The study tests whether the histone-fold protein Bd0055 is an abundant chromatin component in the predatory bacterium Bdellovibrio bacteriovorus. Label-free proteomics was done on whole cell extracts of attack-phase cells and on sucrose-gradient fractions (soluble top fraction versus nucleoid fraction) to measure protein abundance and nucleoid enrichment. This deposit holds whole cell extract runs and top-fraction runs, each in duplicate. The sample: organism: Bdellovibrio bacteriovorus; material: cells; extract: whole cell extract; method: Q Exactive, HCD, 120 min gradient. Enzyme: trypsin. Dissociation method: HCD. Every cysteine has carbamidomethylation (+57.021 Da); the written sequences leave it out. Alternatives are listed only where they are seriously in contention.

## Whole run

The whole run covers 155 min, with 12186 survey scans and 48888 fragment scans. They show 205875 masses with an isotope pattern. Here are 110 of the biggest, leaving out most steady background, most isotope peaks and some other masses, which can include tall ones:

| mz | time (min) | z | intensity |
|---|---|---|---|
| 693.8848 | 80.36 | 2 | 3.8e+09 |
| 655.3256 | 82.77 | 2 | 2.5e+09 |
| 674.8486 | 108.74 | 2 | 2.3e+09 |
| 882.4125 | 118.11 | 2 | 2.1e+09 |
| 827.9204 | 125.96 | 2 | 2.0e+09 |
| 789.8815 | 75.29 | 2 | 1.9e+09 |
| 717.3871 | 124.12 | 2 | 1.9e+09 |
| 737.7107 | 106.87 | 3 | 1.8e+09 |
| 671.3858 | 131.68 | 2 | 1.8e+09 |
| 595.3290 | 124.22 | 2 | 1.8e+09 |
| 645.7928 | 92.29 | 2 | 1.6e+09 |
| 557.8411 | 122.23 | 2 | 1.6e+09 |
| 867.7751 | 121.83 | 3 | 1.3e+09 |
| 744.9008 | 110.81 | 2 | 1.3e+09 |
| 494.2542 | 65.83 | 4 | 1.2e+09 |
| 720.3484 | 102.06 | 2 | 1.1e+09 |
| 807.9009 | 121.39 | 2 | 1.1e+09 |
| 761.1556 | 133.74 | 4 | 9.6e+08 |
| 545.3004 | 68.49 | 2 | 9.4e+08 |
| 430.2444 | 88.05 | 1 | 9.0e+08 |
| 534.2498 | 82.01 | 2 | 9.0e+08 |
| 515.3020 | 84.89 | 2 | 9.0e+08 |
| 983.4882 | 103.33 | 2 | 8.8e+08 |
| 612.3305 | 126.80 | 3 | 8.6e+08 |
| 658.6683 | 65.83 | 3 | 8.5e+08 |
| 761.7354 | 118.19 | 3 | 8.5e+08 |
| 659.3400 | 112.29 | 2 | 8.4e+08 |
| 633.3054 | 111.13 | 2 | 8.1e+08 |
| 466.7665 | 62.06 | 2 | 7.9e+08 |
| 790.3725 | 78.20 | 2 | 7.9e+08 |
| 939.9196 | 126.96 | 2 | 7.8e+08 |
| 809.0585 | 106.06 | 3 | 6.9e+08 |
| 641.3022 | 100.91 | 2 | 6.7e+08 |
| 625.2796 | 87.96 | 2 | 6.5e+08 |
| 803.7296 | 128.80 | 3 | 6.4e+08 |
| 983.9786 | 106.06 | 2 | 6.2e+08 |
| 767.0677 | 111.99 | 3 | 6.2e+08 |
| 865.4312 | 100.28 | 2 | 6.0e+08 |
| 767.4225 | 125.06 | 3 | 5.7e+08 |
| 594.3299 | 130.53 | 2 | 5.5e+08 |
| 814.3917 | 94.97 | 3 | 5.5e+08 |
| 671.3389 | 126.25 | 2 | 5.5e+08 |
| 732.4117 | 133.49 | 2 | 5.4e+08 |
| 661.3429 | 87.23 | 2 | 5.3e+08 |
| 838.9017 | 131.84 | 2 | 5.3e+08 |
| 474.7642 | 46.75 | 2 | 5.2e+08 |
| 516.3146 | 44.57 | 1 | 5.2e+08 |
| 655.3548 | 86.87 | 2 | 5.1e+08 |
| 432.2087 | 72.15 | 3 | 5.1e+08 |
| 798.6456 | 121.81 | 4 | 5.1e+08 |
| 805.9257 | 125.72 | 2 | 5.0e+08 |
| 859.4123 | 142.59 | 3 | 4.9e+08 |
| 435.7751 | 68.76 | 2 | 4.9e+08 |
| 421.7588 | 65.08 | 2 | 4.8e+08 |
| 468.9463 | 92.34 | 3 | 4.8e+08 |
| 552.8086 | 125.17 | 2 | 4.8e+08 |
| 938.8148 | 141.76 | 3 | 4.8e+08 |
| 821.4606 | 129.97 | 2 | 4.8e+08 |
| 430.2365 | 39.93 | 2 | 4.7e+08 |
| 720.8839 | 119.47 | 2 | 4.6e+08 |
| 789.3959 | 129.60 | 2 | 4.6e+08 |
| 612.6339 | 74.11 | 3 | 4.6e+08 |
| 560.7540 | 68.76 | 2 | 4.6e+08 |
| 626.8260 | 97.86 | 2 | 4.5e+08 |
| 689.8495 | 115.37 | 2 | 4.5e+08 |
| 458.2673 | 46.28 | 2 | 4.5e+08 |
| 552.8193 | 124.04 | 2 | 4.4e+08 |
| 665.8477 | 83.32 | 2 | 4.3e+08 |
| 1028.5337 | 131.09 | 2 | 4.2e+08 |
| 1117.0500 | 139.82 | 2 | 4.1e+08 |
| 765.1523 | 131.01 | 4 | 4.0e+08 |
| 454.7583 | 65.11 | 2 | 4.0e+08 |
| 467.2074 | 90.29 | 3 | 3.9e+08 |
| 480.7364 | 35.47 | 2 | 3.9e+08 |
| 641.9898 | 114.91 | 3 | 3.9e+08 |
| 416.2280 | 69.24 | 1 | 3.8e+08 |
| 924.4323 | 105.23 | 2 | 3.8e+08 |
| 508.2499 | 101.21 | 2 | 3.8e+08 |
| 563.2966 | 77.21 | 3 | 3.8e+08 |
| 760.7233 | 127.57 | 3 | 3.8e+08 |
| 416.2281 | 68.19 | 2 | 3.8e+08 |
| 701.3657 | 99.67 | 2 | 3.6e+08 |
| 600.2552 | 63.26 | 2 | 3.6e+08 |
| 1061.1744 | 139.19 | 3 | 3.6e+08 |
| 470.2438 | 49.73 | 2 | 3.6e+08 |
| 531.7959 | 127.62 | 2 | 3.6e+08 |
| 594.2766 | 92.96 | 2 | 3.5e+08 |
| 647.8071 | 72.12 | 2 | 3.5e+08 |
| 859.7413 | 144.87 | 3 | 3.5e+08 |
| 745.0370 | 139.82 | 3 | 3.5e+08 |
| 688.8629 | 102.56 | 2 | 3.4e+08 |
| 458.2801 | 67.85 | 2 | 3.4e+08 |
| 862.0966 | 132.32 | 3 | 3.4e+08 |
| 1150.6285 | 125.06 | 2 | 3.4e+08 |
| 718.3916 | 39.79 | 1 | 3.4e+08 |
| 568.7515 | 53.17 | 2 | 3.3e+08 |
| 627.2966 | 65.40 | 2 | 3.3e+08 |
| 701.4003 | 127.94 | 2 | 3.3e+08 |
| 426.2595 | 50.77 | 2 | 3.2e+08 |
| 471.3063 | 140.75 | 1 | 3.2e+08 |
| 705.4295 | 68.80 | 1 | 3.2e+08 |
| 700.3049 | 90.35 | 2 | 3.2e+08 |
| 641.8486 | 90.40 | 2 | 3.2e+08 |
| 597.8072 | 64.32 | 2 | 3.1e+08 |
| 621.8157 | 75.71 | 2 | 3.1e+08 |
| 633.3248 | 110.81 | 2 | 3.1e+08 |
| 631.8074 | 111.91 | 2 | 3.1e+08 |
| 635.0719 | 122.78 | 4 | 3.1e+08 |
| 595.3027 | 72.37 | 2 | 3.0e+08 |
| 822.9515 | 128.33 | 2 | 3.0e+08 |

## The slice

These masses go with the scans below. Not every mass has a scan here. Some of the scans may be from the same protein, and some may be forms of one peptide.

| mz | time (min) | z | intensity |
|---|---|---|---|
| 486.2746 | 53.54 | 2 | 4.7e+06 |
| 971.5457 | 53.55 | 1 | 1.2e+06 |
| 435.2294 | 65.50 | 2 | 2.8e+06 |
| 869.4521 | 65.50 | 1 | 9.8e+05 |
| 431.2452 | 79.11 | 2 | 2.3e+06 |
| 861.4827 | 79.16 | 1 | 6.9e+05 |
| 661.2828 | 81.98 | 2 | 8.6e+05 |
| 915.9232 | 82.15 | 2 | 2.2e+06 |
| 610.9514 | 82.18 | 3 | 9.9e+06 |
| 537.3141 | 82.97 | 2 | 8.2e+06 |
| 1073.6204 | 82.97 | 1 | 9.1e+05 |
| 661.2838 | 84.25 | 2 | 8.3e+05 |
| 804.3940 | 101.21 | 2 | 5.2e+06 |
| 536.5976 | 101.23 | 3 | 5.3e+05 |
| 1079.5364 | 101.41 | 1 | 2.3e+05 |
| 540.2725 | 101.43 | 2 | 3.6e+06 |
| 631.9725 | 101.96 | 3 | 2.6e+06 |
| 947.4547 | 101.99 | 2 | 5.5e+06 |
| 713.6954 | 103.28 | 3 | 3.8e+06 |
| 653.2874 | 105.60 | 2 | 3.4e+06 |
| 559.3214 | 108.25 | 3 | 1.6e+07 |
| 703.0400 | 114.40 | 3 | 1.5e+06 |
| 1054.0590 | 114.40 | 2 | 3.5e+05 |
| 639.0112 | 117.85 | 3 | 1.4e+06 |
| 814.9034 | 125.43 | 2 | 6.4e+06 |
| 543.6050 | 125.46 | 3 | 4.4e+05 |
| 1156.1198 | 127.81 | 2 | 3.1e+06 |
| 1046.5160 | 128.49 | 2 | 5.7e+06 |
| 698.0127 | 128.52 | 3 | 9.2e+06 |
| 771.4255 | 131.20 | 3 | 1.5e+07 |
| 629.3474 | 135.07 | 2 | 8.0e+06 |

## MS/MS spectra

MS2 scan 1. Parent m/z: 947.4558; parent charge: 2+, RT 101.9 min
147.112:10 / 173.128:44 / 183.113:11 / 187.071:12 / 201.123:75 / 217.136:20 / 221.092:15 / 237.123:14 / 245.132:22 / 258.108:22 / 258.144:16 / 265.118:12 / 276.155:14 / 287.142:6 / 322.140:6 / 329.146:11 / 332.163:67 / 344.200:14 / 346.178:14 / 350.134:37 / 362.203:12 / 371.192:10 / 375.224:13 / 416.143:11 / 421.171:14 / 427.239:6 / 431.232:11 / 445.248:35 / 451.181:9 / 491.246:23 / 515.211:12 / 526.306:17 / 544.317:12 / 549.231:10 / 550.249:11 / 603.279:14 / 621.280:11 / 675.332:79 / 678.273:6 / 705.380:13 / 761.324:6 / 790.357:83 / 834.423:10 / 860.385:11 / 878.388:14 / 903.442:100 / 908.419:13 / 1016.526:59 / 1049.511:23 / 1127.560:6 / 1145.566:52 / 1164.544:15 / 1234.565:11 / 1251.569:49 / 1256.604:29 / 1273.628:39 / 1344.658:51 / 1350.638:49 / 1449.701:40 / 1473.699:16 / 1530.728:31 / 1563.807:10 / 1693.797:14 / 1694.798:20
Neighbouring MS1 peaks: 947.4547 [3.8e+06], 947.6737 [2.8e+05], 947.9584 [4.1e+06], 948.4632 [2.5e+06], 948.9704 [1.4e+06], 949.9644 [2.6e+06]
Top candidate: VTYGEAQEIIDGNEVEK
Certainty: 0.99
Fragment ions: [(903.442, "y_8"), (790.357, "y_7"), (675.332, "y_6"), (201.123, "b_2"), (1016.526, "y_9"), (1145.566, "y_10"), (1344.658, "y_12"), (173.128, "a_2"), (1273.628, "y_11"), (350.134, "internal-YGE"), (1530.728, "y_14"), (1256.604, "y_11-17"), (258.108, "internal-QE"), (1694.798, "y_15 iso1"), (258.144, "y_2-18"), (1473.699, "y_13"), (221.092, "internal-YG"), (276.155, "y_2"), (421.171, "internal-YGEA"), (878.388, "b_8"), (603.279, "b_6-18"), (237.123, "internal-TY-28"), (346.178, "b_3-18"), (1693.797, "y_15"), (375.224, "y_3"), (187.071, "internal-GE"), (265.118, "internal-TY"), (183.113, "b_2-18"), (329.146, "internal-EAQ"), (550.249, "b_5"), (621.280, "b_6"), (860.385, "b_8-18"), (416.143, "internal-DGNE"), (147.112, "y_1"), (371.192, "internal-QEI"), (451.181, "internal-TYGE"), (322.140, "internal-TYG"), (1127.560, "y_10-18")]
Looks chimeric with: TVMIVVSDSQETIENTK, charge 2, m/z 947.48; its peaks: b_3 332.163, y_3 362.203, b_4 445.248, y_4 491.246, b_5 544.317, y_6 705.380, y_7 834.423, y_9 1049.511, y_10 1164.544, y_11 1251.569, y_12 1350.638, y_13 1449.701

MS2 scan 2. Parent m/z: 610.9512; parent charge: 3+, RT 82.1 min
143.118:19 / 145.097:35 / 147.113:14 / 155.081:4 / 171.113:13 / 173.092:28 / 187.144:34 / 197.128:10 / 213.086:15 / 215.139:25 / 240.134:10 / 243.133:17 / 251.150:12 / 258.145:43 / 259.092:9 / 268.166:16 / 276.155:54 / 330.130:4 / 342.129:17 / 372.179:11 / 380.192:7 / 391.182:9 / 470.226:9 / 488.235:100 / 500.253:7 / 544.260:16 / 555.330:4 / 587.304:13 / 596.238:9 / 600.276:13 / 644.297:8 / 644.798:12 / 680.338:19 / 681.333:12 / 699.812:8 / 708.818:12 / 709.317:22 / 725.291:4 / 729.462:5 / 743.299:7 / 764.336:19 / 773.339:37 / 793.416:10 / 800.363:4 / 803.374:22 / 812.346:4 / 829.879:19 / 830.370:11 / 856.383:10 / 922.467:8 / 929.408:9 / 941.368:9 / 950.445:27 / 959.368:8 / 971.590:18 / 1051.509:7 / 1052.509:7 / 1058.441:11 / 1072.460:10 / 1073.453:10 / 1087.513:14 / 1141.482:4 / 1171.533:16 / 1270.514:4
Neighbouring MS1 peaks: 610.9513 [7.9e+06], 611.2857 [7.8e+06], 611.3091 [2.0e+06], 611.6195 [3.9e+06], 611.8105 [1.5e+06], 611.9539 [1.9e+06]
Top candidate: ATLEEAEHFSEVPDEK
Certainty: 0.99
Fragment ions: [(488.235, "y_4"), (276.155, "y_2"), (258.145, "y_2-18"), (773.339, "y_13^2"), (145.097, "a_2"), (187.144, "internal-TL-28"), (173.092, "b_2"), (950.445, "y_8"), (215.139, "internal-TL"), (803.374, "y_7"), (764.336, "y_13-18^2"), (829.879, "y_14^2"), (243.133, "internal-LE"), (342.129, "internal-PDE"), (268.166, "b_3-18"), (544.260, "b_5"), (213.086, "internal-PD"), (1087.513, "y_9"), (147.113, "y_1"), (587.304, "y_5"), (708.818, "y_12^2"), (644.798, "y_11^2 iso1"), (372.179, "internal-LEE"), (197.128, "internal-VP"), (391.182, "y_3"), (470.226, "y_4-18"), (259.092, "internal-EE"), (644.297, "y_11^2"), (699.812, "y_12-18^2"), (155.081, "b_2-18"), (330.130, "internal-EEA")]
Looks chimeric with: GLEELYQQNK, charge 2, m/z 611.31; its peaks: b_2 171.113, y_5 680.338, y_6 793.416, y_7 922.467, y_8 1051.509

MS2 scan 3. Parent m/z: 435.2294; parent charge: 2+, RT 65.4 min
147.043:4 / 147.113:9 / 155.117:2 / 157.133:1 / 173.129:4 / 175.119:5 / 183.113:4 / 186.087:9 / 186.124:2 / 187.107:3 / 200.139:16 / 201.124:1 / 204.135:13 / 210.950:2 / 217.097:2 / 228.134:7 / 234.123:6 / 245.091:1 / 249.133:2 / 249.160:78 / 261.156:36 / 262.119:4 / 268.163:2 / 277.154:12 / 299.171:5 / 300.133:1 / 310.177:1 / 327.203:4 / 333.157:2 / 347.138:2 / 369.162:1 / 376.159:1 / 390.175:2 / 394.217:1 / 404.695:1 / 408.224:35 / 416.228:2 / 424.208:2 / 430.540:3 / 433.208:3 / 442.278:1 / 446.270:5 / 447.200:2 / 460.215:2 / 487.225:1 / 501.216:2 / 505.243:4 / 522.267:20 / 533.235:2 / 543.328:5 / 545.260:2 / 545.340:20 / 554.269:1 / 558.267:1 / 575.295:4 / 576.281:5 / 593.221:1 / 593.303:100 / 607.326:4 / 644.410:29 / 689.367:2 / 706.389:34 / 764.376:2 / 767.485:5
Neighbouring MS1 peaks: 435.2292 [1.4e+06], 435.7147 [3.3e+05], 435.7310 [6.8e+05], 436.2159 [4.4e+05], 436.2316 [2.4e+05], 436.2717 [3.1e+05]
Top candidate: YLANFGGK
Certainty: 0.99
Fragment ions: [(593.303, "y_6"), (249.160, "a_2"), (261.156, "y_3"), (408.224, "y_4"), (706.389, "y_7"), (522.267, "y_5"), (204.135, "y_2"), (277.154, "b_2"), (147.113, "y_1"), (186.087, "internal-AN"), (234.123, "internal-NF-28"), (576.281, "y_6-17"), (299.171, "internal-LAN"), (262.119, "internal-NF"), (505.243, "y_5-17"), (187.107, "y_2-17"), (186.124, "y_2-18"), (333.157, "internal-ANF"), (390.175, "internal-ANFG"), (689.367, "y_7-17"), (376.159, "internal-NFGG")]

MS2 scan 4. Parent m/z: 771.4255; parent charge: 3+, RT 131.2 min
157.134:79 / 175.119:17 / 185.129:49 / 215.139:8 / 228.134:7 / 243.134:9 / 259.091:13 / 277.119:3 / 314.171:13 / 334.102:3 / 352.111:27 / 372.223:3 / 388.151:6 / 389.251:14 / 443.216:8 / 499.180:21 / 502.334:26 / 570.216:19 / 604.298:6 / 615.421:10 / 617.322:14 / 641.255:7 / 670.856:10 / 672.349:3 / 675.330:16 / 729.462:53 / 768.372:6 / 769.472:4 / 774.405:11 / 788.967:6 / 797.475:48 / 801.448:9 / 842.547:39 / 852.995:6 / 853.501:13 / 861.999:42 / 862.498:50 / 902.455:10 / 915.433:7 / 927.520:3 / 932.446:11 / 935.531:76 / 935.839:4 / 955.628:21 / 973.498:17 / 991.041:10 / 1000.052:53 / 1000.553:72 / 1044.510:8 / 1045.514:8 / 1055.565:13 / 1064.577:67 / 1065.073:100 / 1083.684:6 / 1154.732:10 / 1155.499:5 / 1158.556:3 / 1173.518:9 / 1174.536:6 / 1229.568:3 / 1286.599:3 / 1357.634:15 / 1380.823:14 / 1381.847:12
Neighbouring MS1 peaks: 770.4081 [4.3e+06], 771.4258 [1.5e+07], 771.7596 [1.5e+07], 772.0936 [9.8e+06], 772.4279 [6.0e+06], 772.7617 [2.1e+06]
Top candidate: ALEEFEGRPEAQILNILTLR
Certainty: 0.99
Fragment ions: [(1065.073, "y_18^2 iso1"), (157.134, "a_2"), (935.531, "y_16^2"), (1000.553, "y_17^2 iso1"), (1064.577, "y_18^2"), (1000.052, "y_17^2"), (729.462, "y_6"), (862.498, "y_15^2 iso1"), (185.129, "b_2"), (797.475, "y_14^2"), (861.999, "y_15^2"), (842.547, "y_7"), (502.334, "y_4"), (955.628, "y_8"), (175.119, "y_1"), (1357.634, "b_12"), (1380.823, "y_12"), (389.251, "y_3"), (1055.565, "y_18-18^2"), (314.171, "b_3"), (259.091, "internal-EE"), (932.446, "b_8"), (615.421, "y_5"), (991.041, "y_17-18^2"), (1154.732, "y_10"), (243.134, "internal-LE"), (443.216, "b_4"), (215.139, "internal-LT"), (915.433, "b_8-17"), (228.134, "internal-LN"), (1083.684, "y_9"), (788.967, "y_14-17^2"), (852.995, "y_15-18^2"), (277.119, "internal-EF"), (372.223, "y_3-17"), (1229.568, "b_11"), (1158.556, "b_10")]

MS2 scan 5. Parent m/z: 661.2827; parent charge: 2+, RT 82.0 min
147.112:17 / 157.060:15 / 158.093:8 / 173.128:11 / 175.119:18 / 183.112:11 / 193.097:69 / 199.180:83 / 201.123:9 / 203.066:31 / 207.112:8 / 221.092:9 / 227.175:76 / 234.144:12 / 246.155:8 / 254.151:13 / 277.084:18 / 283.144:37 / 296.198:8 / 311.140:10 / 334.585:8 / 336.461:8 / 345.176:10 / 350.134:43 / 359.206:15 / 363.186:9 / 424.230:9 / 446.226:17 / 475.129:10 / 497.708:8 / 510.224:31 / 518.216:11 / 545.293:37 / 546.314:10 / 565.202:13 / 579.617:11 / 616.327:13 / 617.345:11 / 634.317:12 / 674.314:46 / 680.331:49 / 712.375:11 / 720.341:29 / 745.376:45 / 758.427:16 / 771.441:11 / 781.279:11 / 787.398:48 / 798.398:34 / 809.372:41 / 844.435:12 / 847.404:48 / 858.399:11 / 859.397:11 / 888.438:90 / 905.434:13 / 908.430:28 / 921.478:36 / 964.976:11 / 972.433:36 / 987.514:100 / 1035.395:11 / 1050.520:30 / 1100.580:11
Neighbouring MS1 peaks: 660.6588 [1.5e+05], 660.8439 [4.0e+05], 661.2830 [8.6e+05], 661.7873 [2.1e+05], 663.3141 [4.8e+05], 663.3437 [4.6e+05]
Top candidate: SDFYEAVM[Oxidation]ESK
Certainty: 0.99
Fragment ions: [(680.331, "y_6"), (745.376, "y_7-64"), (350.134, "b_3"), (809.372, "y_7"), (545.293, "y_5-64"), (972.433, "y_8"), (510.224, "y_4"), (203.066, "b_2"), (908.430, "y_8-64"), (446.226, "y_4-64"), (147.112, "y_1"), (616.327, "y_6-64"), (234.144, "y_2"), (345.176, "y_3-18"), (363.186, "y_3")]

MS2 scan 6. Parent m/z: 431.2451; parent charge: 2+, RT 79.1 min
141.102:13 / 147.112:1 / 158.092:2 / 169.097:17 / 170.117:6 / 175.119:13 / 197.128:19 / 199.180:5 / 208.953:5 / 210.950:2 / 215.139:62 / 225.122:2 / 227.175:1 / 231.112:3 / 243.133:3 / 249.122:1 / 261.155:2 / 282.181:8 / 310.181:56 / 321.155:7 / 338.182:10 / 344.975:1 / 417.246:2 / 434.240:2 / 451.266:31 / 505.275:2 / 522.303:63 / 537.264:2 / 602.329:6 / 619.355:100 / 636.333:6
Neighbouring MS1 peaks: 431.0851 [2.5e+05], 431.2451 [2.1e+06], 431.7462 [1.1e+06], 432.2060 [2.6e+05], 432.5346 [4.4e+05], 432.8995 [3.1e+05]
Top candidate: EIPALYR
Certainty: 0.99
Fragment ions: [(619.355, "y_5"), (522.303, "y_4"), (215.139, "a_2"), (310.181, "y_5^2"), (451.266, "y_3"), (169.097, "internal-PA"), (175.119, "y_1"), (141.102, "internal-PA-28"), (338.182, "y_2"), (282.181, "internal-IPA"), (321.155, "y_2-17"), (602.329, "y_5-17"), (243.133, "b_2"), (225.122, "b_2-18"), (158.092, "y_1-17"), (505.275, "y_4-17"), (434.240, "y_3-17")]

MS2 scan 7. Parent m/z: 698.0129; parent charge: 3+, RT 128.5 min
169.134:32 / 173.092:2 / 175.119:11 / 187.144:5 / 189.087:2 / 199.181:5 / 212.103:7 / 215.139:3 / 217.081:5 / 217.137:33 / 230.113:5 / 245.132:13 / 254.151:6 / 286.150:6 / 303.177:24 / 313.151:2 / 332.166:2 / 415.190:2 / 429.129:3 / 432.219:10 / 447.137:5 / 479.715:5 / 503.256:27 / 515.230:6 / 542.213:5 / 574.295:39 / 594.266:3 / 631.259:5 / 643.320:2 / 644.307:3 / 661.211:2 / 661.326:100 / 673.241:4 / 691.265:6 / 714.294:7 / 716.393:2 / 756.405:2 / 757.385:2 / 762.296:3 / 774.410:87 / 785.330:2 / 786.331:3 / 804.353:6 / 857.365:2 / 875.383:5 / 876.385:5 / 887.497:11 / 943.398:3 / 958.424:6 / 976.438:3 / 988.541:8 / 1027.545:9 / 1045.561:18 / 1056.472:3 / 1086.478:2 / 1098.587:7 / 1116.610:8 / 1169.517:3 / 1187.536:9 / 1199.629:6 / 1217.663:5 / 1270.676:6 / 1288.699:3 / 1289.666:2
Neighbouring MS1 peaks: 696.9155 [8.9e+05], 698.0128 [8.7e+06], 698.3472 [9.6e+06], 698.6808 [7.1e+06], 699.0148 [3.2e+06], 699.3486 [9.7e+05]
Top candidate: LMSEDDLATAGTILSAAEQR
Certainty: 0.99
Fragment ions: [(661.326, "y_6"), (774.410, "y_7"), (574.295, "y_5"), (217.137, "a_2"), (503.256, "y_4"), (303.177, "y_2"), (1045.561, "y_10"), (245.132, "b_2"), (887.497, "y_8"), (175.119, "y_1"), (432.219, "y_3"), (1187.536, "b_12-18"), (1027.545, "y_10-18"), (1116.610, "y_11"), (988.541, "y_9"), (212.103, "internal-TAG-18"), (1098.587, "y_11-18"), (691.265, "b_6"), (958.424, "b_9-18"), (1270.676, "y_13-18"), (286.150, "y_2-17"), (1199.629, "y_12-18"), (804.353, "b_7"), (187.144, "internal-TI-28"), (1217.663, "y_12"), (447.137, "internal-SEDD"), (230.113, "internal-TAG"), (875.383, "b_8"), (217.081, "internal-SE"), (673.241, "b_6-18"), (786.331, "b_7-18"), (976.438, "b_9"), (644.307, "y_6-17"), (215.139, "internal-TI"), (1288.699, "y_13"), (173.092, "internal-AT"), (643.320, "y_6-18"), (757.385, "y_7-17"), (857.365, "b_8-18"), (332.166, "b_3"), (415.190, "y_3-17"), (756.405, "y_7-18"), (1086.478, "b_11-18"), (189.087, "internal-SE-28")]

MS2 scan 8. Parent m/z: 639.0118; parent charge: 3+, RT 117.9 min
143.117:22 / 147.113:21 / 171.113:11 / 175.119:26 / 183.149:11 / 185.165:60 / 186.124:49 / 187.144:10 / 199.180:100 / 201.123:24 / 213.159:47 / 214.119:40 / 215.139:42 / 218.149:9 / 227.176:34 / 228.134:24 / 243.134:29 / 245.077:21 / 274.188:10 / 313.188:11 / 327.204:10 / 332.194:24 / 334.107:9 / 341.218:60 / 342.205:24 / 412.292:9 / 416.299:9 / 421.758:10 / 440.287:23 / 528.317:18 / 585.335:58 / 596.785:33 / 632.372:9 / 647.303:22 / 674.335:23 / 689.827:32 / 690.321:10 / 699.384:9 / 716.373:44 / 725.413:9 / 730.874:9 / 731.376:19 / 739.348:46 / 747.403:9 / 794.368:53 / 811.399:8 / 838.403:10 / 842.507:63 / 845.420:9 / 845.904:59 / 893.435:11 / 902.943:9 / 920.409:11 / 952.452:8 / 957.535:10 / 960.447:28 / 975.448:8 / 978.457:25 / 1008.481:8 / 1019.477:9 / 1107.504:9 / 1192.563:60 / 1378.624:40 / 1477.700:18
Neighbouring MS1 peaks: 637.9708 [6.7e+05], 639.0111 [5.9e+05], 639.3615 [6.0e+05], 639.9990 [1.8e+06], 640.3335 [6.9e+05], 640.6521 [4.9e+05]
Top candidate: VIEIIGDAM[Oxidation]DPLTDLKR
Certainty: 0.99
Fragment ions: [(842.507, "y_7"), (185.165, "a_2"), (213.159, "b_2"), (175.119, "y_1"), (342.205, "b_3"), (674.335, "y_12^2"), (421.758, "y_7^2"), (957.535, "y_8"), (730.874, "y_13^2"), (416.299, "y_3"), (632.372, "y_5")]
Looks chimeric with: DAM[Oxidation]TDKIEVVFEDEVR, charge 3, m/z 637.97; its peaks: y_2 274.188, b_3 334.107, y_5 647.303, y_6 794.368, y_7 893.435, b_8 920.409, b_9 1019.477

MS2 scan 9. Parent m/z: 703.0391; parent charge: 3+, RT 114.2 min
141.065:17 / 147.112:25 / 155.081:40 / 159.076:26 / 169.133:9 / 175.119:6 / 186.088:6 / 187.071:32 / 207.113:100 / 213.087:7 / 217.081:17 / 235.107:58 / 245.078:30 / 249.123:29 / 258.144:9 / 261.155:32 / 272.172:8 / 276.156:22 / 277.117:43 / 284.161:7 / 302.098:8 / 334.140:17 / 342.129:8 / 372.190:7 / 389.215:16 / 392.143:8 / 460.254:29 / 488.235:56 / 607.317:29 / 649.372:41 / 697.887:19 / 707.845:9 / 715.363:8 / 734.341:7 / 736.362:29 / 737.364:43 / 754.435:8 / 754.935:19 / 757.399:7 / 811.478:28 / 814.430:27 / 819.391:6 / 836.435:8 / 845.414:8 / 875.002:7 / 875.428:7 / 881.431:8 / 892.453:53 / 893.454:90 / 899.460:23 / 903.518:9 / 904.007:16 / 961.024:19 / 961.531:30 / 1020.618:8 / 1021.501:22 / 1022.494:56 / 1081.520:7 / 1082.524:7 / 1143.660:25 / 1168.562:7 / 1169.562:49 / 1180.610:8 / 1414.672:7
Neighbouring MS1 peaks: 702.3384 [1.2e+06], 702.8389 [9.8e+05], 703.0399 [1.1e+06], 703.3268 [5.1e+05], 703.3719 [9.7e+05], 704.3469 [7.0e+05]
Top candidate: GEDGQILRPDVIVNLPDEK
Certainty: 0.99
Fragment ions: [(488.235, "y_4"), (187.071, "b_2"), (961.531, "y_17^2 iso1"), (814.430, "y_7"), (159.076, "a_2"), (147.112, "y_1"), (276.156, "y_2"), (961.024, "y_17^2"), (697.887, "y_12^2"), (258.144, "y_2-18"), (903.518, "y_16^2"), (342.129, "internal-PDE"), (715.363, "y_6"), (302.098, "b_3"), (1180.610, "b_11"), (754.435, "y_13^2"), (875.002, "y_15^2"), (1082.524, "b_10 iso1"), (1081.520, "b_10")]
Looks chimeric with: SFFEGVEFAQGGK, charge 2, m/z 701.84; its peaks: b_2 235.107, y_3 261.155, y_4 389.215, y_5 460.254, y_6 607.317, y_7 736.362, y_9 892.453, y_10 1021.501, y_11 1168.562

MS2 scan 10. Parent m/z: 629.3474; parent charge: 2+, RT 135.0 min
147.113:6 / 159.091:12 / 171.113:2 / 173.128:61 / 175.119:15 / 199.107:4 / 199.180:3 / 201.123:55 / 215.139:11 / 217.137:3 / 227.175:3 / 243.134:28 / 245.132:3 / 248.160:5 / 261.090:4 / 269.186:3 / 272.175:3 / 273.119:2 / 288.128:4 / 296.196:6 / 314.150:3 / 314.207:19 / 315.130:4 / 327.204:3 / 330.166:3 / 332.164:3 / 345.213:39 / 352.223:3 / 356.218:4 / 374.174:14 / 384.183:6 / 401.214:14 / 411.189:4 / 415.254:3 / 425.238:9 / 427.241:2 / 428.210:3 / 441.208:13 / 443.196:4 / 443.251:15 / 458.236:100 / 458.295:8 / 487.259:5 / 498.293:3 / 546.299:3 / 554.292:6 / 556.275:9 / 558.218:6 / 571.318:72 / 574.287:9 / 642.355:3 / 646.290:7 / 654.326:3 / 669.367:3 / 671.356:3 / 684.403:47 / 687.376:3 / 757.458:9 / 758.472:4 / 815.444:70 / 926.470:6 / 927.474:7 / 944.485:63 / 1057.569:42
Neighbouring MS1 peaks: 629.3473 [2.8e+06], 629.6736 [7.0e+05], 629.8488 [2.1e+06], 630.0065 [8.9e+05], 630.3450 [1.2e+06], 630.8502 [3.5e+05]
Top candidate: SLLEMILGPER
Certainty: 0.99
Fragment ions: [(458.236, "y_4"), (571.318, "y_5"), (815.444, "y_7"), (944.485, "y_8"), (173.128, "a_2"), (201.123, "b_2"), (684.403, "y_6"), (1057.569, "y_9"), (243.134, "internal-LE"), (314.207, "b_3"), (443.251, "b_4"), (175.119, "y_1"), (401.214, "y_3"), (374.174, "internal-LEM"), (441.208, "y_4-17"), (215.139, "internal-LE-28"), (425.238, "b_4-18"), (574.287, "b_5"), (556.275, "b_5-18"), (927.474, "y_8-18 iso1"), (384.183, "y_3-17"), (926.470, "y_8-18"), (296.196, "b_3-18"), (554.292, "y_5-17"), (487.259, "internal-LLEM"), (356.218, "internal-LLE"), (261.090, "internal-EM"), (199.180, "internal-LL-28"), (227.175, "internal-LL"), (415.254, "a_4"), (687.376, "b_6"), (217.137, "internal-MI-28"), (245.132, "internal-MI"), (546.299, "a_5"), (669.367, "b_6-18"), (171.113, "internal-LG")]
Looks chimeric with: QDALM[Oxidation]ALTGNVWLIPTK, charge 3, m/z 629.67; its peaks: y_1 147.113, y_2 248.160, b_3 315.130, y_3 345.213, b_4 428.210, y_4 458.295, b_6 646.290, y_6 757.458

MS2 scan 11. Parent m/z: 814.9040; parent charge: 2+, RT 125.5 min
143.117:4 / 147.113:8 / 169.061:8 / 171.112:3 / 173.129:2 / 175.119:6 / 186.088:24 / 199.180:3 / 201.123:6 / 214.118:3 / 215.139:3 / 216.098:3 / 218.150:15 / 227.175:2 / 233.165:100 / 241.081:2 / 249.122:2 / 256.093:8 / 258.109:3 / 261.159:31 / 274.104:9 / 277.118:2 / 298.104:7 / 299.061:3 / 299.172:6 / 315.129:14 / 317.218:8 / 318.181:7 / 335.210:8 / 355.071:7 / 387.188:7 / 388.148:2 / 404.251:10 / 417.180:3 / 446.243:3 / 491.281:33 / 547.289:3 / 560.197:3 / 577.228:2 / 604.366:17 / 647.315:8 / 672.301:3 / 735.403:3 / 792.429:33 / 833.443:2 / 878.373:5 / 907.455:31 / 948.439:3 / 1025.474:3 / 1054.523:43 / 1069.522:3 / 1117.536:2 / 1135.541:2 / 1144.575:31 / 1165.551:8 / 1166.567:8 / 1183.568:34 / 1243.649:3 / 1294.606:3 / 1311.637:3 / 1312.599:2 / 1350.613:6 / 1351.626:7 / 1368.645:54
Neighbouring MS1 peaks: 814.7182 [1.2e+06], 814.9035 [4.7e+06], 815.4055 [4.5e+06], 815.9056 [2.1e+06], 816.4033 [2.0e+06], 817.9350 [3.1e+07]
Top candidate: FIGQEFDGMISSVAK
Certainty: 0.99
Fragment ions: [(233.165, "a_2"), (1368.645, "y_13"), (1054.523, "y_10"), (1183.568, "y_11"), (491.281, "y_5"), (792.429, "y_8"), (261.159, "b_2"), (907.455, "y_9"), (186.088, "internal-GQ"), (604.366, "y_6"), (218.150, "y_2"), (315.129, "internal-GQE"), (404.251, "y_4"), (317.218, "y_3"), (1165.551, "y_11-18"), (147.113, "y_1"), (647.315, "y_12-18^2"), (1351.626, "y_13-17"), (318.181, "b_3"), (201.123, "y_2-17"), (299.172, "internal-IGQ"), (143.117, "internal-IG-28"), (446.243, "b_4"), (1294.606, "y_12-17"), (735.403, "y_7"), (1311.637, "y_12"), (171.112, "internal-IG"), (258.109, "internal-QE"), (417.180, "internal-DGMI"), (249.122, "internal-EF-28"), (277.118, "internal-EF"), (1312.599, "b_12")]

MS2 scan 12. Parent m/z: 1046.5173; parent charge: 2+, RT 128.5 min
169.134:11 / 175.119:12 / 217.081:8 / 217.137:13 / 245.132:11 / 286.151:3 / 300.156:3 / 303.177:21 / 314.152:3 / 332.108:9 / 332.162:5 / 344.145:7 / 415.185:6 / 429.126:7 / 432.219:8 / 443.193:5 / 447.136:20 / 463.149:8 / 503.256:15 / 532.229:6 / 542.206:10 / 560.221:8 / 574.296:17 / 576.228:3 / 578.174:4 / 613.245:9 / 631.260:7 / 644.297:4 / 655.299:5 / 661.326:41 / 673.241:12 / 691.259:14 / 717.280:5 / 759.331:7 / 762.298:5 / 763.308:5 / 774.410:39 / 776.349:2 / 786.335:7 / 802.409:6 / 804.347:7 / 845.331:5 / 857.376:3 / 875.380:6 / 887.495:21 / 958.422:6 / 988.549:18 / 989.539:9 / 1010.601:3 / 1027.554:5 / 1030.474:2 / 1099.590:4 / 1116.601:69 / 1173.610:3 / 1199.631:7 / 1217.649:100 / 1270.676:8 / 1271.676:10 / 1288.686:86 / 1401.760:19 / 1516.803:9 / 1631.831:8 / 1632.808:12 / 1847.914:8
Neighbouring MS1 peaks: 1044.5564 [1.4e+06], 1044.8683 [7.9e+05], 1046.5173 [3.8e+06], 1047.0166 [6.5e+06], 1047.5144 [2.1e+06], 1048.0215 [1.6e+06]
The same neutral mass as scan 7, at another charge and at about the same time. Shared peaks include scan 7's y_5, y_6, y_7, y_8, y_9, y_11, y_12 and y_13.
Top candidate: LMSEDDLATAGTILSAAEQR
Certainty: 0.99
Fragment ions: [(1217.649, "y_12"), (1288.686, "y_13"), (1116.601, "y_11"), (661.326, "y_6"), (774.410, "y_7"), (887.495, "y_8"), (303.177, "y_2"), (447.136, "internal-SEDD"), (1401.760, "y_14"), (988.549, "y_9"), (574.296, "y_5"), (503.256, "y_4"), (691.259, "b_6"), (217.137, "a_2"), (673.241, "b_6-18"), (175.119, "y_1"), (245.132, "b_2"), (1271.676, "y_13-18 iso1"), (1516.803, "y_15"), (332.108, "internal-SED"), (1270.676, "y_13-18"), (1631.831, "y_16"), (432.219, "y_3"), (1847.914, "y_18"), (463.149, "internal-MSED"), (217.081, "internal-SE"), (1199.631, "y_12-18"), (344.145, "internal-DDL"), (804.347, "b_7"), (786.335, "b_7-18"), (958.422, "b_9-18"), (875.380, "b_8"), (415.185, "internal-DDLA"), (332.162, "b_3"), (1027.554, "y_10-18"), (443.193, "b_4-18"), (644.297, "y_6-17"), (576.228, "b_5"), (300.156, "internal-DLA"), (286.151, "y_2-17"), (314.152, "b_3-18"), (857.376, "b_8-18"), (776.349, "a_7")]

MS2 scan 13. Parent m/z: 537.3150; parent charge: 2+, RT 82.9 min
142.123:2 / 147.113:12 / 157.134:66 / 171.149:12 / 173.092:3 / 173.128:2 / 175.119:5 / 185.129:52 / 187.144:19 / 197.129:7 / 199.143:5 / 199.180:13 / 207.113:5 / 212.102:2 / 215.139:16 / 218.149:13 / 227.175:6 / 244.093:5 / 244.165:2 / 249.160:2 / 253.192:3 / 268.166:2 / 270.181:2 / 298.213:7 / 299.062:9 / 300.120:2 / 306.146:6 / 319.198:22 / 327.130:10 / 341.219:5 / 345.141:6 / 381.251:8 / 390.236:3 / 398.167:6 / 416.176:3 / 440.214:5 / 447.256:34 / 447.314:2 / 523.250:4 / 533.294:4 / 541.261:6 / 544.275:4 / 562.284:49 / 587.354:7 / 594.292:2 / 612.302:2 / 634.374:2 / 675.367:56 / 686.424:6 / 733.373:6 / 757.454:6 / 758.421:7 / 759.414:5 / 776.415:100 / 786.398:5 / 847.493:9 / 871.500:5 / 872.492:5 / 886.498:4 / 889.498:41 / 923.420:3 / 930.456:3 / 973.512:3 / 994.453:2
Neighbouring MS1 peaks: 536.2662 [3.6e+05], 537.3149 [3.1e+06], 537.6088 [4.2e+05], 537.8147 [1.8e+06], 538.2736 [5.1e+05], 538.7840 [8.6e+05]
Top candidate: ALITIDGATAK
Certainty: 0.99
Fragment ions: [(776.415, "y_8"), (157.134, "a_2"), (675.367, "y_7"), (185.129, "b_2"), (562.284, "y_6"), (889.498, "y_9"), (447.256, "y_5"), (319.198, "y_3"), (187.144, "internal-IT-28"), (215.139, "internal-IT"), (199.180, "internal-LI-28"), (218.149, "y_2"), (147.113, "y_1"), (381.251, "b_4-18"), (197.129, "internal-IT-18"), (298.213, "b_3"), (227.175, "internal-LI"), (345.141, "internal-DGAT"), (244.093, "internal-DGA"), (544.275, "y_6-18"), (173.092, "internal-AT"), (390.236, "y_4")]

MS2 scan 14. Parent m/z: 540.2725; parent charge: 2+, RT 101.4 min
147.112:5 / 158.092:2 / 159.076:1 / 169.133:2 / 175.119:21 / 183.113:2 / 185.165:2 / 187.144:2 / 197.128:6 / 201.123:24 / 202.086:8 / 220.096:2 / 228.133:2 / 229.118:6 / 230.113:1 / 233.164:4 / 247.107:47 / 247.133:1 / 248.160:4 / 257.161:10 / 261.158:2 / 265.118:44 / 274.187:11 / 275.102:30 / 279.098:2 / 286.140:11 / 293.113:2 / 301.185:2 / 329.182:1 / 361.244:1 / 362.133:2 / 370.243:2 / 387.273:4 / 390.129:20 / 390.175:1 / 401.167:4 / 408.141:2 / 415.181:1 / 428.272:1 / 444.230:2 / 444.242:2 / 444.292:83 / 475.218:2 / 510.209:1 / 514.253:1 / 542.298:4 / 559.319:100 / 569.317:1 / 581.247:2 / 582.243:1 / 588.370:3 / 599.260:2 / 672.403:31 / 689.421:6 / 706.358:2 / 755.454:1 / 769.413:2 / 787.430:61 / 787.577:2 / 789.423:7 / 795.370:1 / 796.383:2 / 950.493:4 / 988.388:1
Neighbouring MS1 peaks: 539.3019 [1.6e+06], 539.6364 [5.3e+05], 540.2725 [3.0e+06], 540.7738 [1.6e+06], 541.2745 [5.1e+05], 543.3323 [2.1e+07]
Top candidate: EYDIDGLVR
Certainty: 0.99
Fragment ions: [(559.319, "y_5"), (444.292, "y_4"), (787.430, "y_7"), (265.118, "a_2"), (672.403, "y_6"), (275.102, "b_2-18"), (201.123, "internal-DI-28"), (175.119, "y_1"), (390.129, "b_3-18"), (274.187, "y_2"), (286.140, "internal-IDG"), (257.161, "y_2-17"), (229.118, "internal-DI"), (401.167, "internal-DIDG"), (950.493, "y_8"), (387.273, "y_3"), (542.298, "y_5-17"), (279.098, "internal-YD"), (293.113, "b_2"), (408.141, "b_3"), (769.413, "y_7-18"), (158.092, "y_1-17"), (370.243, "y_3-17")]
Looks chimeric with: EFHNALTLTGAVLTK, charge 3, m/z 538.97; its peaks: y_1 147.112, y_2 248.160, y_3 361.244, y_6 588.370, b_5 599.260, y_7 689.421

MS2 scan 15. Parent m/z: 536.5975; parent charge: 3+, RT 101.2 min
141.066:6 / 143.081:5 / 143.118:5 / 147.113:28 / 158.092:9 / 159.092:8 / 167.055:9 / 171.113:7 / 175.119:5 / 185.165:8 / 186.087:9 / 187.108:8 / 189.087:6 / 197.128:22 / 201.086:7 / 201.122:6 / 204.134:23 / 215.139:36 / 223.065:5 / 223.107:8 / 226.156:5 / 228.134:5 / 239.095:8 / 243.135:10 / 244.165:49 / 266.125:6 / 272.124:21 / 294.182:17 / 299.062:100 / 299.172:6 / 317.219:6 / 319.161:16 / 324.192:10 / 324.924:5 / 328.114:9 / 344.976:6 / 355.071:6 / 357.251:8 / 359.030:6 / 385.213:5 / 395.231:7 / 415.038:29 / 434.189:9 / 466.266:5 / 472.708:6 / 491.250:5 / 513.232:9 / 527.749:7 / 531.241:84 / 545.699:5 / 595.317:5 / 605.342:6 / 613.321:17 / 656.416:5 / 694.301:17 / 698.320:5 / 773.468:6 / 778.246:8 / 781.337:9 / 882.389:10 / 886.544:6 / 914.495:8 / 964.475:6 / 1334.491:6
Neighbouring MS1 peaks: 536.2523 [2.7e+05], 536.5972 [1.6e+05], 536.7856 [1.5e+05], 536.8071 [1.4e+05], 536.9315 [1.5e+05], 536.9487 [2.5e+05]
Top candidate: ELVAAEITSYPDDGK
Certainty: 0.99
Fragment ions: [(531.241, "y_5"), (215.139, "a_2"), (147.113, "y_1"), (204.134, "y_2"), (272.124, "internal-AAE"), (694.301, "y_6"), (613.321, "b_6"), (319.161, "y_3"), (324.192, "b_3-18"), (882.389, "y_8"), (243.135, "b_2"), (328.114, "internal-PDD"), (513.232, "y_5-18"), (434.189, "y_4"), (781.337, "y_7"), (187.108, "y_2-17"), (914.495, "b_9"), (395.231, "b_4-18"), (266.125, "y_5^2"), (595.317, "b_6-18"), (466.266, "b_5-18")]

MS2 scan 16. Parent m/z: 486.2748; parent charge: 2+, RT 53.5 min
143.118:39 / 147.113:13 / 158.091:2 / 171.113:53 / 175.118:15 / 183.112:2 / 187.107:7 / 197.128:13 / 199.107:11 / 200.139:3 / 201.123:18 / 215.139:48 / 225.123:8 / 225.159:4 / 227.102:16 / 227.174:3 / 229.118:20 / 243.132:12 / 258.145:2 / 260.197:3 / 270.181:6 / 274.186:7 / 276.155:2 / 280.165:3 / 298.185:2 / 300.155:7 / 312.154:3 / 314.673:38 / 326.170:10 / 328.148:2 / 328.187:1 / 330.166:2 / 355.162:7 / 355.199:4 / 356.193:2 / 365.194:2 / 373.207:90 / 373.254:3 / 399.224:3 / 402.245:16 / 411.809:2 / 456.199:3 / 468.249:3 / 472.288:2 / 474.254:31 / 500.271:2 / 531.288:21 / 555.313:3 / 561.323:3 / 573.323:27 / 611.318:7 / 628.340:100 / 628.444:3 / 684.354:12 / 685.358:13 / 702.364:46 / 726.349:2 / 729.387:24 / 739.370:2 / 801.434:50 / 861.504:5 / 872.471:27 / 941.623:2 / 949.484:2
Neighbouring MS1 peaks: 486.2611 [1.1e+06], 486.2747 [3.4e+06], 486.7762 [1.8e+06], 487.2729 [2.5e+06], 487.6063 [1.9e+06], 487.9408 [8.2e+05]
Top candidate: VAVEVTPEK
Certainty: 0.99
Fragment ions: [(373.207, "y_3"), (171.113, "b_2"), (801.434, "y_7"), (702.364, "y_6"), (143.118, "a_2"), (474.254, "y_4"), (573.323, "y_5"), (872.471, "y_8"), (229.118, "y_4-17^2"), (201.123, "internal-VT"), (227.102, "internal-PE"), (147.113, "y_1"), (684.354, "y_6-18"), (199.107, "internal-TP"), (300.155, "internal-AVE"), (270.181, "b_3"), (355.199, "y_3-18"), (555.313, "y_5-18"), (312.154, "internal-EVT-18"), (399.224, "b_4"), (258.145, "y_2-18"), (276.155, "y_2"), (183.112, "internal-VT-18"), (328.148, "internal-TPE"), (330.166, "internal-EVT"), (328.187, "internal-VEV")]

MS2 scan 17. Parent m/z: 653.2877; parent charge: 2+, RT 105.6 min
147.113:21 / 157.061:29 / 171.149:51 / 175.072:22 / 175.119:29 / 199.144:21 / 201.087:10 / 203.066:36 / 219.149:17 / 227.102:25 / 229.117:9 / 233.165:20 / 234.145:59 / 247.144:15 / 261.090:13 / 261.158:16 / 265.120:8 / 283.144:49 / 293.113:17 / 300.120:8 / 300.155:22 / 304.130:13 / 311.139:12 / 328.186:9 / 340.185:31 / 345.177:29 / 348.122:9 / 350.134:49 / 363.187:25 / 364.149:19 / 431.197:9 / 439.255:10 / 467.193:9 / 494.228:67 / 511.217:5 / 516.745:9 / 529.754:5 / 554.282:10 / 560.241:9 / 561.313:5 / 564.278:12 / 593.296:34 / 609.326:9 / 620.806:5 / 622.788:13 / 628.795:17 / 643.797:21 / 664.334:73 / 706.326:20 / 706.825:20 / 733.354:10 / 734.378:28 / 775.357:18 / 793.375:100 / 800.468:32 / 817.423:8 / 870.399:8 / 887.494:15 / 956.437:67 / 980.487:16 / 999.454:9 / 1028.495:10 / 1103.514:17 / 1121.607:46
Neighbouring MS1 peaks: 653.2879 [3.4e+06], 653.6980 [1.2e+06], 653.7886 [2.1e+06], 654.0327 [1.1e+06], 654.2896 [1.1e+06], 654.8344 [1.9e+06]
Compared with scan 5, the neutral mass is about 15.99 Da lighter. Shared peaks include that scan's b_2, b_3, y_1, y_2 and y_3. Moved by the same mass: scan 5's y_4 to 494.228, y_6 to 664.334, y_7 to 793.375, y_8 to 956.437.
Top candidate: SDFYEAVMESK
Certainty: 0.99
Fragment ions: [(793.375, "y_7"), (664.334, "y_6"), (956.437, "y_8"), (494.228, "y_4"), (234.145, "y_2"), (283.144, "internal-FY-28"), (350.134, "b_3"), (203.066, "b_2"), (593.296, "y_5"), (345.177, "y_3-18"), (363.187, "y_3"), (300.155, "internal-EAV"), (175.072, "a_2"), (147.113, "y_1"), (364.149, "internal-YEA"), (775.357, "y_7-18"), (1103.514, "y_9"), (293.113, "internal-YE"), (261.090, "internal-ME"), (311.139, "internal-FY"), (201.087, "internal-EA"), (348.122, "internal-MES"), (431.197, "internal-EAVM"), (265.120, "internal-YE-28"), (511.217, "internal-FYEA")]

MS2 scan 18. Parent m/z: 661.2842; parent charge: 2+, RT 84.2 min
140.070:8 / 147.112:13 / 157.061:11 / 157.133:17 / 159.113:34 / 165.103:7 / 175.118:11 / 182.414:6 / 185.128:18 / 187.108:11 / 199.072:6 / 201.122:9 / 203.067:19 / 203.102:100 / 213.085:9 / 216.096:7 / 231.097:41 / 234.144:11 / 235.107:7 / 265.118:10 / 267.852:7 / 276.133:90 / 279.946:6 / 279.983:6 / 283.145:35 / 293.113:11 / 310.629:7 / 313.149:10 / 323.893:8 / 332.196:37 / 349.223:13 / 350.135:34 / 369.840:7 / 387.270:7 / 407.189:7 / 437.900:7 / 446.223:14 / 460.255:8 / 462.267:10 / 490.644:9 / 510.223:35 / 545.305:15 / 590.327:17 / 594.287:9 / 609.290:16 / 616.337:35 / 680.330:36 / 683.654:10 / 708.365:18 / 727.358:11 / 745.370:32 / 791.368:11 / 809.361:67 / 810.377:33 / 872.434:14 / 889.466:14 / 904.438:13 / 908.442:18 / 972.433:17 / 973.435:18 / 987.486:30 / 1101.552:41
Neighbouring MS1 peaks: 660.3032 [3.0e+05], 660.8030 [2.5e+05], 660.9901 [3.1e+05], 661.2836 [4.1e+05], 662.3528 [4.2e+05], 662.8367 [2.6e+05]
Same precursor as scan 5, but 2 min later. Recurring here: that scan's b_2, b_3, y_1, y_2, y_4, y_6, y_7 and y_8.
Top candidate: SDFYEAVM[Oxidation]ESK
Certainty: 0.99
Fragment ions: [(809.361, "y_7"), (680.330, "y_6"), (510.223, "y_4"), (350.135, "b_3"), (745.370, "y_7-64"), (203.067, "b_2"), (973.435, "y_8 iso1"), (972.433, "y_8"), (609.290, "y_5"), (446.223, "y_4-64"), (147.112, "y_1"), (791.368, "y_7-18"), (234.144, "y_2")]

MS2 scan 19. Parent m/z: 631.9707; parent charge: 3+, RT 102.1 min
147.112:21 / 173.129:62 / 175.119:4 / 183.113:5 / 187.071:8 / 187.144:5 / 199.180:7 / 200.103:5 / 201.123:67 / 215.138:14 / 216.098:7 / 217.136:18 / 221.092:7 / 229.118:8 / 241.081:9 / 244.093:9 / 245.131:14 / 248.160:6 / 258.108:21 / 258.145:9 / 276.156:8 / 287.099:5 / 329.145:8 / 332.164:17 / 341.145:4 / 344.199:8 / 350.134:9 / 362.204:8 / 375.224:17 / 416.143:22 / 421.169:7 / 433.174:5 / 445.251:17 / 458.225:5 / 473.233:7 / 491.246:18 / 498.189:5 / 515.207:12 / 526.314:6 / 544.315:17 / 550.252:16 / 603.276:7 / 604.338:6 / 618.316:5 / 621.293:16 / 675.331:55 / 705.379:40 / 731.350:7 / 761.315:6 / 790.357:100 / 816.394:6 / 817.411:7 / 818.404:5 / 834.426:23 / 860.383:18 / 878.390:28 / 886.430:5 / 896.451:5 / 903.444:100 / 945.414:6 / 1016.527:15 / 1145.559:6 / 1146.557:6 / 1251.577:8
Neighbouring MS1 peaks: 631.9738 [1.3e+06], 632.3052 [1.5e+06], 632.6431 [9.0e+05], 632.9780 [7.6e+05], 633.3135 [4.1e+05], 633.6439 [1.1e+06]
The same neutral mass as scan 1, in a different charge state and at about the same time. The peaks in common include that scan's y_1, y_2, y_3, y_6, y_7, y_8, y_9 and y_10.
Top candidate: VTYGEAQEIIDGNEVEK
Certainty: 0.90
Fragment ions: [(903.444, "y_8"), (790.357, "y_7"), (201.123, "b_2"), (173.129, "a_2"), (675.331, "y_6"), (878.390, "b_8"), (416.143, "internal-DGNE"), (147.112, "y_1"), (258.108, "internal-QE"), (860.383, "b_8-18"), (375.224, "y_3"), (621.293, "b_6"), (550.252, "b_5"), (1016.527, "y_9"), (244.093, "internal-NE"), (258.145, "y_2-18"), (350.134, "internal-YGE"), (276.156, "y_2"), (187.071, "internal-GE"), (229.118, "internal-ID"), (329.145, "internal-EAQ"), (603.276, "b_6-18"), (216.098, "internal-NE-28"), (221.092, "internal-YG"), (421.169, "internal-YGEA"), (1146.557, "y_10 iso1"), (1145.559, "y_10"), (618.316, "y_5"), (287.099, "internal-DGN"), (183.113, "b_2-18"), (200.103, "internal-AQ")]

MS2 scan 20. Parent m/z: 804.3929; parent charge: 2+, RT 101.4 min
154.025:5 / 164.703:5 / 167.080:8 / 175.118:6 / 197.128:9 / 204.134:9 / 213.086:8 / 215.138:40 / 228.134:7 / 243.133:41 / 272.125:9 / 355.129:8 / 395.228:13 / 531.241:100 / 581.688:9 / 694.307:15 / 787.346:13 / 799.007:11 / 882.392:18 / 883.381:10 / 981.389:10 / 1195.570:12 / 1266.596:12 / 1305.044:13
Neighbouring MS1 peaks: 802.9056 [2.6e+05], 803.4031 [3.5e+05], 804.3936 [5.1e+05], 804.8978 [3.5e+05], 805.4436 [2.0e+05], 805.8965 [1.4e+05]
The same neutral mass as scan 15, at another charge and at about the same time. Recurring here: scan 15's b_2, y_2, y_5, y_6 and y_8.
Top candidate: ELVAAEITSYPDDGK
Certainty: 0.99
Fragment ions: [(531.241, "y_5"), (243.133, "b_2"), (215.138, "a_2"), (882.392, "y_8"), (694.307, "y_6"), (395.228, "b_4-18"), (1266.596, "y_12"), (1195.570, "y_11"), (204.134, "y_2"), (272.125, "internal-AAE"), (213.086, "internal-PD")]

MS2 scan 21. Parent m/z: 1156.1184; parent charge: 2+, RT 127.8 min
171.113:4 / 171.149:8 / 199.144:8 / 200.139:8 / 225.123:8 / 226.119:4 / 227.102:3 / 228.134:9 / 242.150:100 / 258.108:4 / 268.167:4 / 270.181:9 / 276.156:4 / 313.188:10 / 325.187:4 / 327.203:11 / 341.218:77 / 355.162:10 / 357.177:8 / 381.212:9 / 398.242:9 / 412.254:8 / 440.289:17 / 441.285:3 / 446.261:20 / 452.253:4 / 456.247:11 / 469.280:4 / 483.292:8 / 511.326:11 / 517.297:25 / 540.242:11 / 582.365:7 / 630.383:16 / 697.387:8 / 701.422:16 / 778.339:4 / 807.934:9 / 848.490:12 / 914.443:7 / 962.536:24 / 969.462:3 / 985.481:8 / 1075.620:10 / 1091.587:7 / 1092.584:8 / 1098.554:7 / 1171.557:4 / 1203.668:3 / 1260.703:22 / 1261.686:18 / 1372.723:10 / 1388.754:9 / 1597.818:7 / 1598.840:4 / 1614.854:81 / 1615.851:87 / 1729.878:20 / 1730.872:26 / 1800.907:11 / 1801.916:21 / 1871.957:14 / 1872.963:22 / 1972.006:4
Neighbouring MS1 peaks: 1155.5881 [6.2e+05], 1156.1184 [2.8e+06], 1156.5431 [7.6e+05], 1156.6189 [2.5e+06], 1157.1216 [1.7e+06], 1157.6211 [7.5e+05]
Top candidate: IQVVAADPEQGQINFALAGLEK
Certainty: 0.99
Fragment ions: [(242.150, "b_2"), (1615.851, "y_15 iso1"), (1614.854, "y_15"), (341.218, "b_3"), (1730.872, "y_16 iso1"), (517.297, "y_5"), (962.536, "y_9"), (1872.963, "y_18 iso1"), (1260.703, "y_12"), (1801.916, "y_17 iso1"), (446.261, "y_4"), (1729.878, "y_16"), (440.289, "b_4"), (630.383, "y_6"), (701.422, "y_7"), (1871.957, "y_18"), (848.490, "y_8"), (540.242, "internal-PEQGQ"), (511.326, "b_5"), (1800.907, "y_17"), (327.203, "internal-QVV"), (355.162, "internal-PEQ"), (1075.620, "y_10"), (313.188, "internal-ALAG"), (807.934, "y_15^2"), (228.134, "internal-QV"), (1388.754, "y_13"), (270.181, "internal-VVA"), (398.242, "internal-QVVA"), (225.123, "b_2-17"), (171.149, "internal-VV-28"), (697.387, "b_7"), (200.139, "internal-QV-28"), (357.177, "internal-VAAD"), (199.144, "internal-VV"), (1597.818, "y_15-17"), (582.365, "b_6"), (171.113, "internal-VA"), (258.108, "internal-EQ"), (276.156, "y_2"), (1203.668, "y_11"), (227.102, "internal-PE")]

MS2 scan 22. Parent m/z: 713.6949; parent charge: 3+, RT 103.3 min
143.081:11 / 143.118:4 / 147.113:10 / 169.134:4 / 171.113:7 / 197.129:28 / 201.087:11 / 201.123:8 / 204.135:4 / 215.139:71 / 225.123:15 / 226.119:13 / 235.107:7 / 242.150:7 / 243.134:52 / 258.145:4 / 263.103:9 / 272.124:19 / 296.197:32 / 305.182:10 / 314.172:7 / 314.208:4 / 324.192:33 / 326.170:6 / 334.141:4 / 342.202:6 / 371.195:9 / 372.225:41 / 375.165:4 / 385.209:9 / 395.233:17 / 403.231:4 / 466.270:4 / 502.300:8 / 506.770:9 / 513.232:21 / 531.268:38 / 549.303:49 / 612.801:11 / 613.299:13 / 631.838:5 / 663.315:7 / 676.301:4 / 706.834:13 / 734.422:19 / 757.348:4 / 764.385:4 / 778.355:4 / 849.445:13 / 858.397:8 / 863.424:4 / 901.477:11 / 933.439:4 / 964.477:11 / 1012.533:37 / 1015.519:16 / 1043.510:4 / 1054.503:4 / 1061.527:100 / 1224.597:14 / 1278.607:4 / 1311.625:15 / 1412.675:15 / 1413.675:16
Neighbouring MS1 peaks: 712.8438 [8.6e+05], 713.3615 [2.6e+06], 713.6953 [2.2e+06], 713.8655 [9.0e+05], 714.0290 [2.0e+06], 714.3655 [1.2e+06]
Top candidate: ELVAAEITSYPDDGKPFTGK selected as M+1
Certainty: 0.99
Fragment ions: [(1061.527, "y_10"), (215.139, "a_2"), (243.134, "b_2"), (549.303, "y_5"), (531.268, "y_10^2"), (324.192, "b_3-18"), (513.232, "internal-PDDGK"), (272.124, "internal-AAE"), (734.422, "y_7"), (395.233, "b_4-18"), (1413.675, "y_13 iso1"), (1412.675, "y_13"), (225.123, "b_2-18"), (1311.625, "y_12"), (1224.597, "y_11"), (613.299, "y_11^2 iso1"), (706.834, "y_13^2"), (849.445, "y_8"), (612.801, "y_11^2"), (201.087, "internal-AE"), (143.081, "internal-AA"), (964.477, "y_9"), (147.113, "y_1"), (305.182, "y_3"), (371.195, "internal-VAAE"), (385.209, "internal-AAEI"), (242.150, "internal-VAA"), (171.113, "internal-VA"), (314.172, "internal-AEI"), (342.202, "b_3"), (466.270, "b_5-18"), (204.135, "y_2"), (314.208, "a_3"), (1043.510, "y_10-18"), (143.118, "internal-VA-28"), (863.424, "y_16^2")]

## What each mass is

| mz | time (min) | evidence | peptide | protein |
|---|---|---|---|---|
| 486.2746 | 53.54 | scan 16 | VAVEVTPEK | vacB |
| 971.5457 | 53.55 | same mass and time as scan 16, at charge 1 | VAVEVTPEK | vacB |
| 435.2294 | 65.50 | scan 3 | YLANFGGK | vacB |
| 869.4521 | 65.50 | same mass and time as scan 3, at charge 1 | YLANFGGK | vacB |
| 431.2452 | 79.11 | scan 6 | EIPALYR | vacB |
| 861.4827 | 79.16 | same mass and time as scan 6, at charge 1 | EIPALYR | vacB |
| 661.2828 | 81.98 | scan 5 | SDFYEAVM[Oxidation]ESK | vacB |
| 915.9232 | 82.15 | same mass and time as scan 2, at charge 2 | ATLEEAEHFSEVPDEK | vacB |
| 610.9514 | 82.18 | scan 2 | ATLEEAEHFSEVPDEK | vacB |
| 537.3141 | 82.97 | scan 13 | ALITIDGATAK | vacB |
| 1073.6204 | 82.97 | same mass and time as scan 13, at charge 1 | ALITIDGATAK | vacB |
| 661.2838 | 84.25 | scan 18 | SDFYEAVM[Oxidation]ESK | vacB |
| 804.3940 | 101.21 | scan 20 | ELVAAEITSYPDDGK | vacB |
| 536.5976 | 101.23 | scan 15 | ELVAAEITSYPDDGK | vacB |
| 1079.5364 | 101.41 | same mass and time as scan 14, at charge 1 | EYDIDGLVR | vacB |
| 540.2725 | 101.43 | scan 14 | EYDIDGLVR | vacB |
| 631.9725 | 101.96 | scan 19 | VTYGEAQEIIDGNEVEK | vacB |
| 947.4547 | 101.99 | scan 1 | VTYGEAQEIIDGNEVEK | vacB |
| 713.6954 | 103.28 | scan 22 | ELVAAEITSYPDDGKPFTGK selected as M+1 | vacB |
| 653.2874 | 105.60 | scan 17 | SDFYEAVMESK | vacB |
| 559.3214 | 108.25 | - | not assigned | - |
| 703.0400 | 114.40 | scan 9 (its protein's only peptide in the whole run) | GEDGQILRPDVIVNLPDEK | DNA recombination protein rmuC (Q6MQC9) (rests on one peptide) |
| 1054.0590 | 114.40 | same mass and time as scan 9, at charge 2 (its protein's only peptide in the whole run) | GEDGQILRPDVIVNLPDEK | DNA recombination protein rmuC (Q6MQC9) (rests on one peptide) |
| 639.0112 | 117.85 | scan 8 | VIEIIGDAM[Oxidation]DPLTDLKR | vacB |
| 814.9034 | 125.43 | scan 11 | FIGQEFDGMISSVAK | vacB |
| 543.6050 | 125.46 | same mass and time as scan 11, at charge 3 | FIGQEFDGMISSVAK | vacB |
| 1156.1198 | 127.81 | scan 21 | IQVVAADPEQGQINFALAGLEK | vacB |
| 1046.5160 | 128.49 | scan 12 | LMSEDDLATAGTILSAAEQR | vacB |
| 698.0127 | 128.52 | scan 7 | LMSEDDLATAGTILSAAEQR | vacB |
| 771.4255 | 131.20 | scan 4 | ALEEFEGRPEAQILNILTLR | vacB |
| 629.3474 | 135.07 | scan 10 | SLLEMILGPER | vacB |

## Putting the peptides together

- Scans 1, 2, 3, 4, 5, 6, 7, 8, 10, 11, 12, 13, 14, 15, 16, 17, 18, 19, 20, 21 and 22: 16 peptides of Ribonuclease R (vacB, Q6MQN7). These scans cover residues 47-55, 114-150, 164-179, 191-201, 291-301, 304-320, 399-405, 421-428, 443-462, 515-534, 554-568, 577-585, 620-641 and 769-779 of its 858 residues.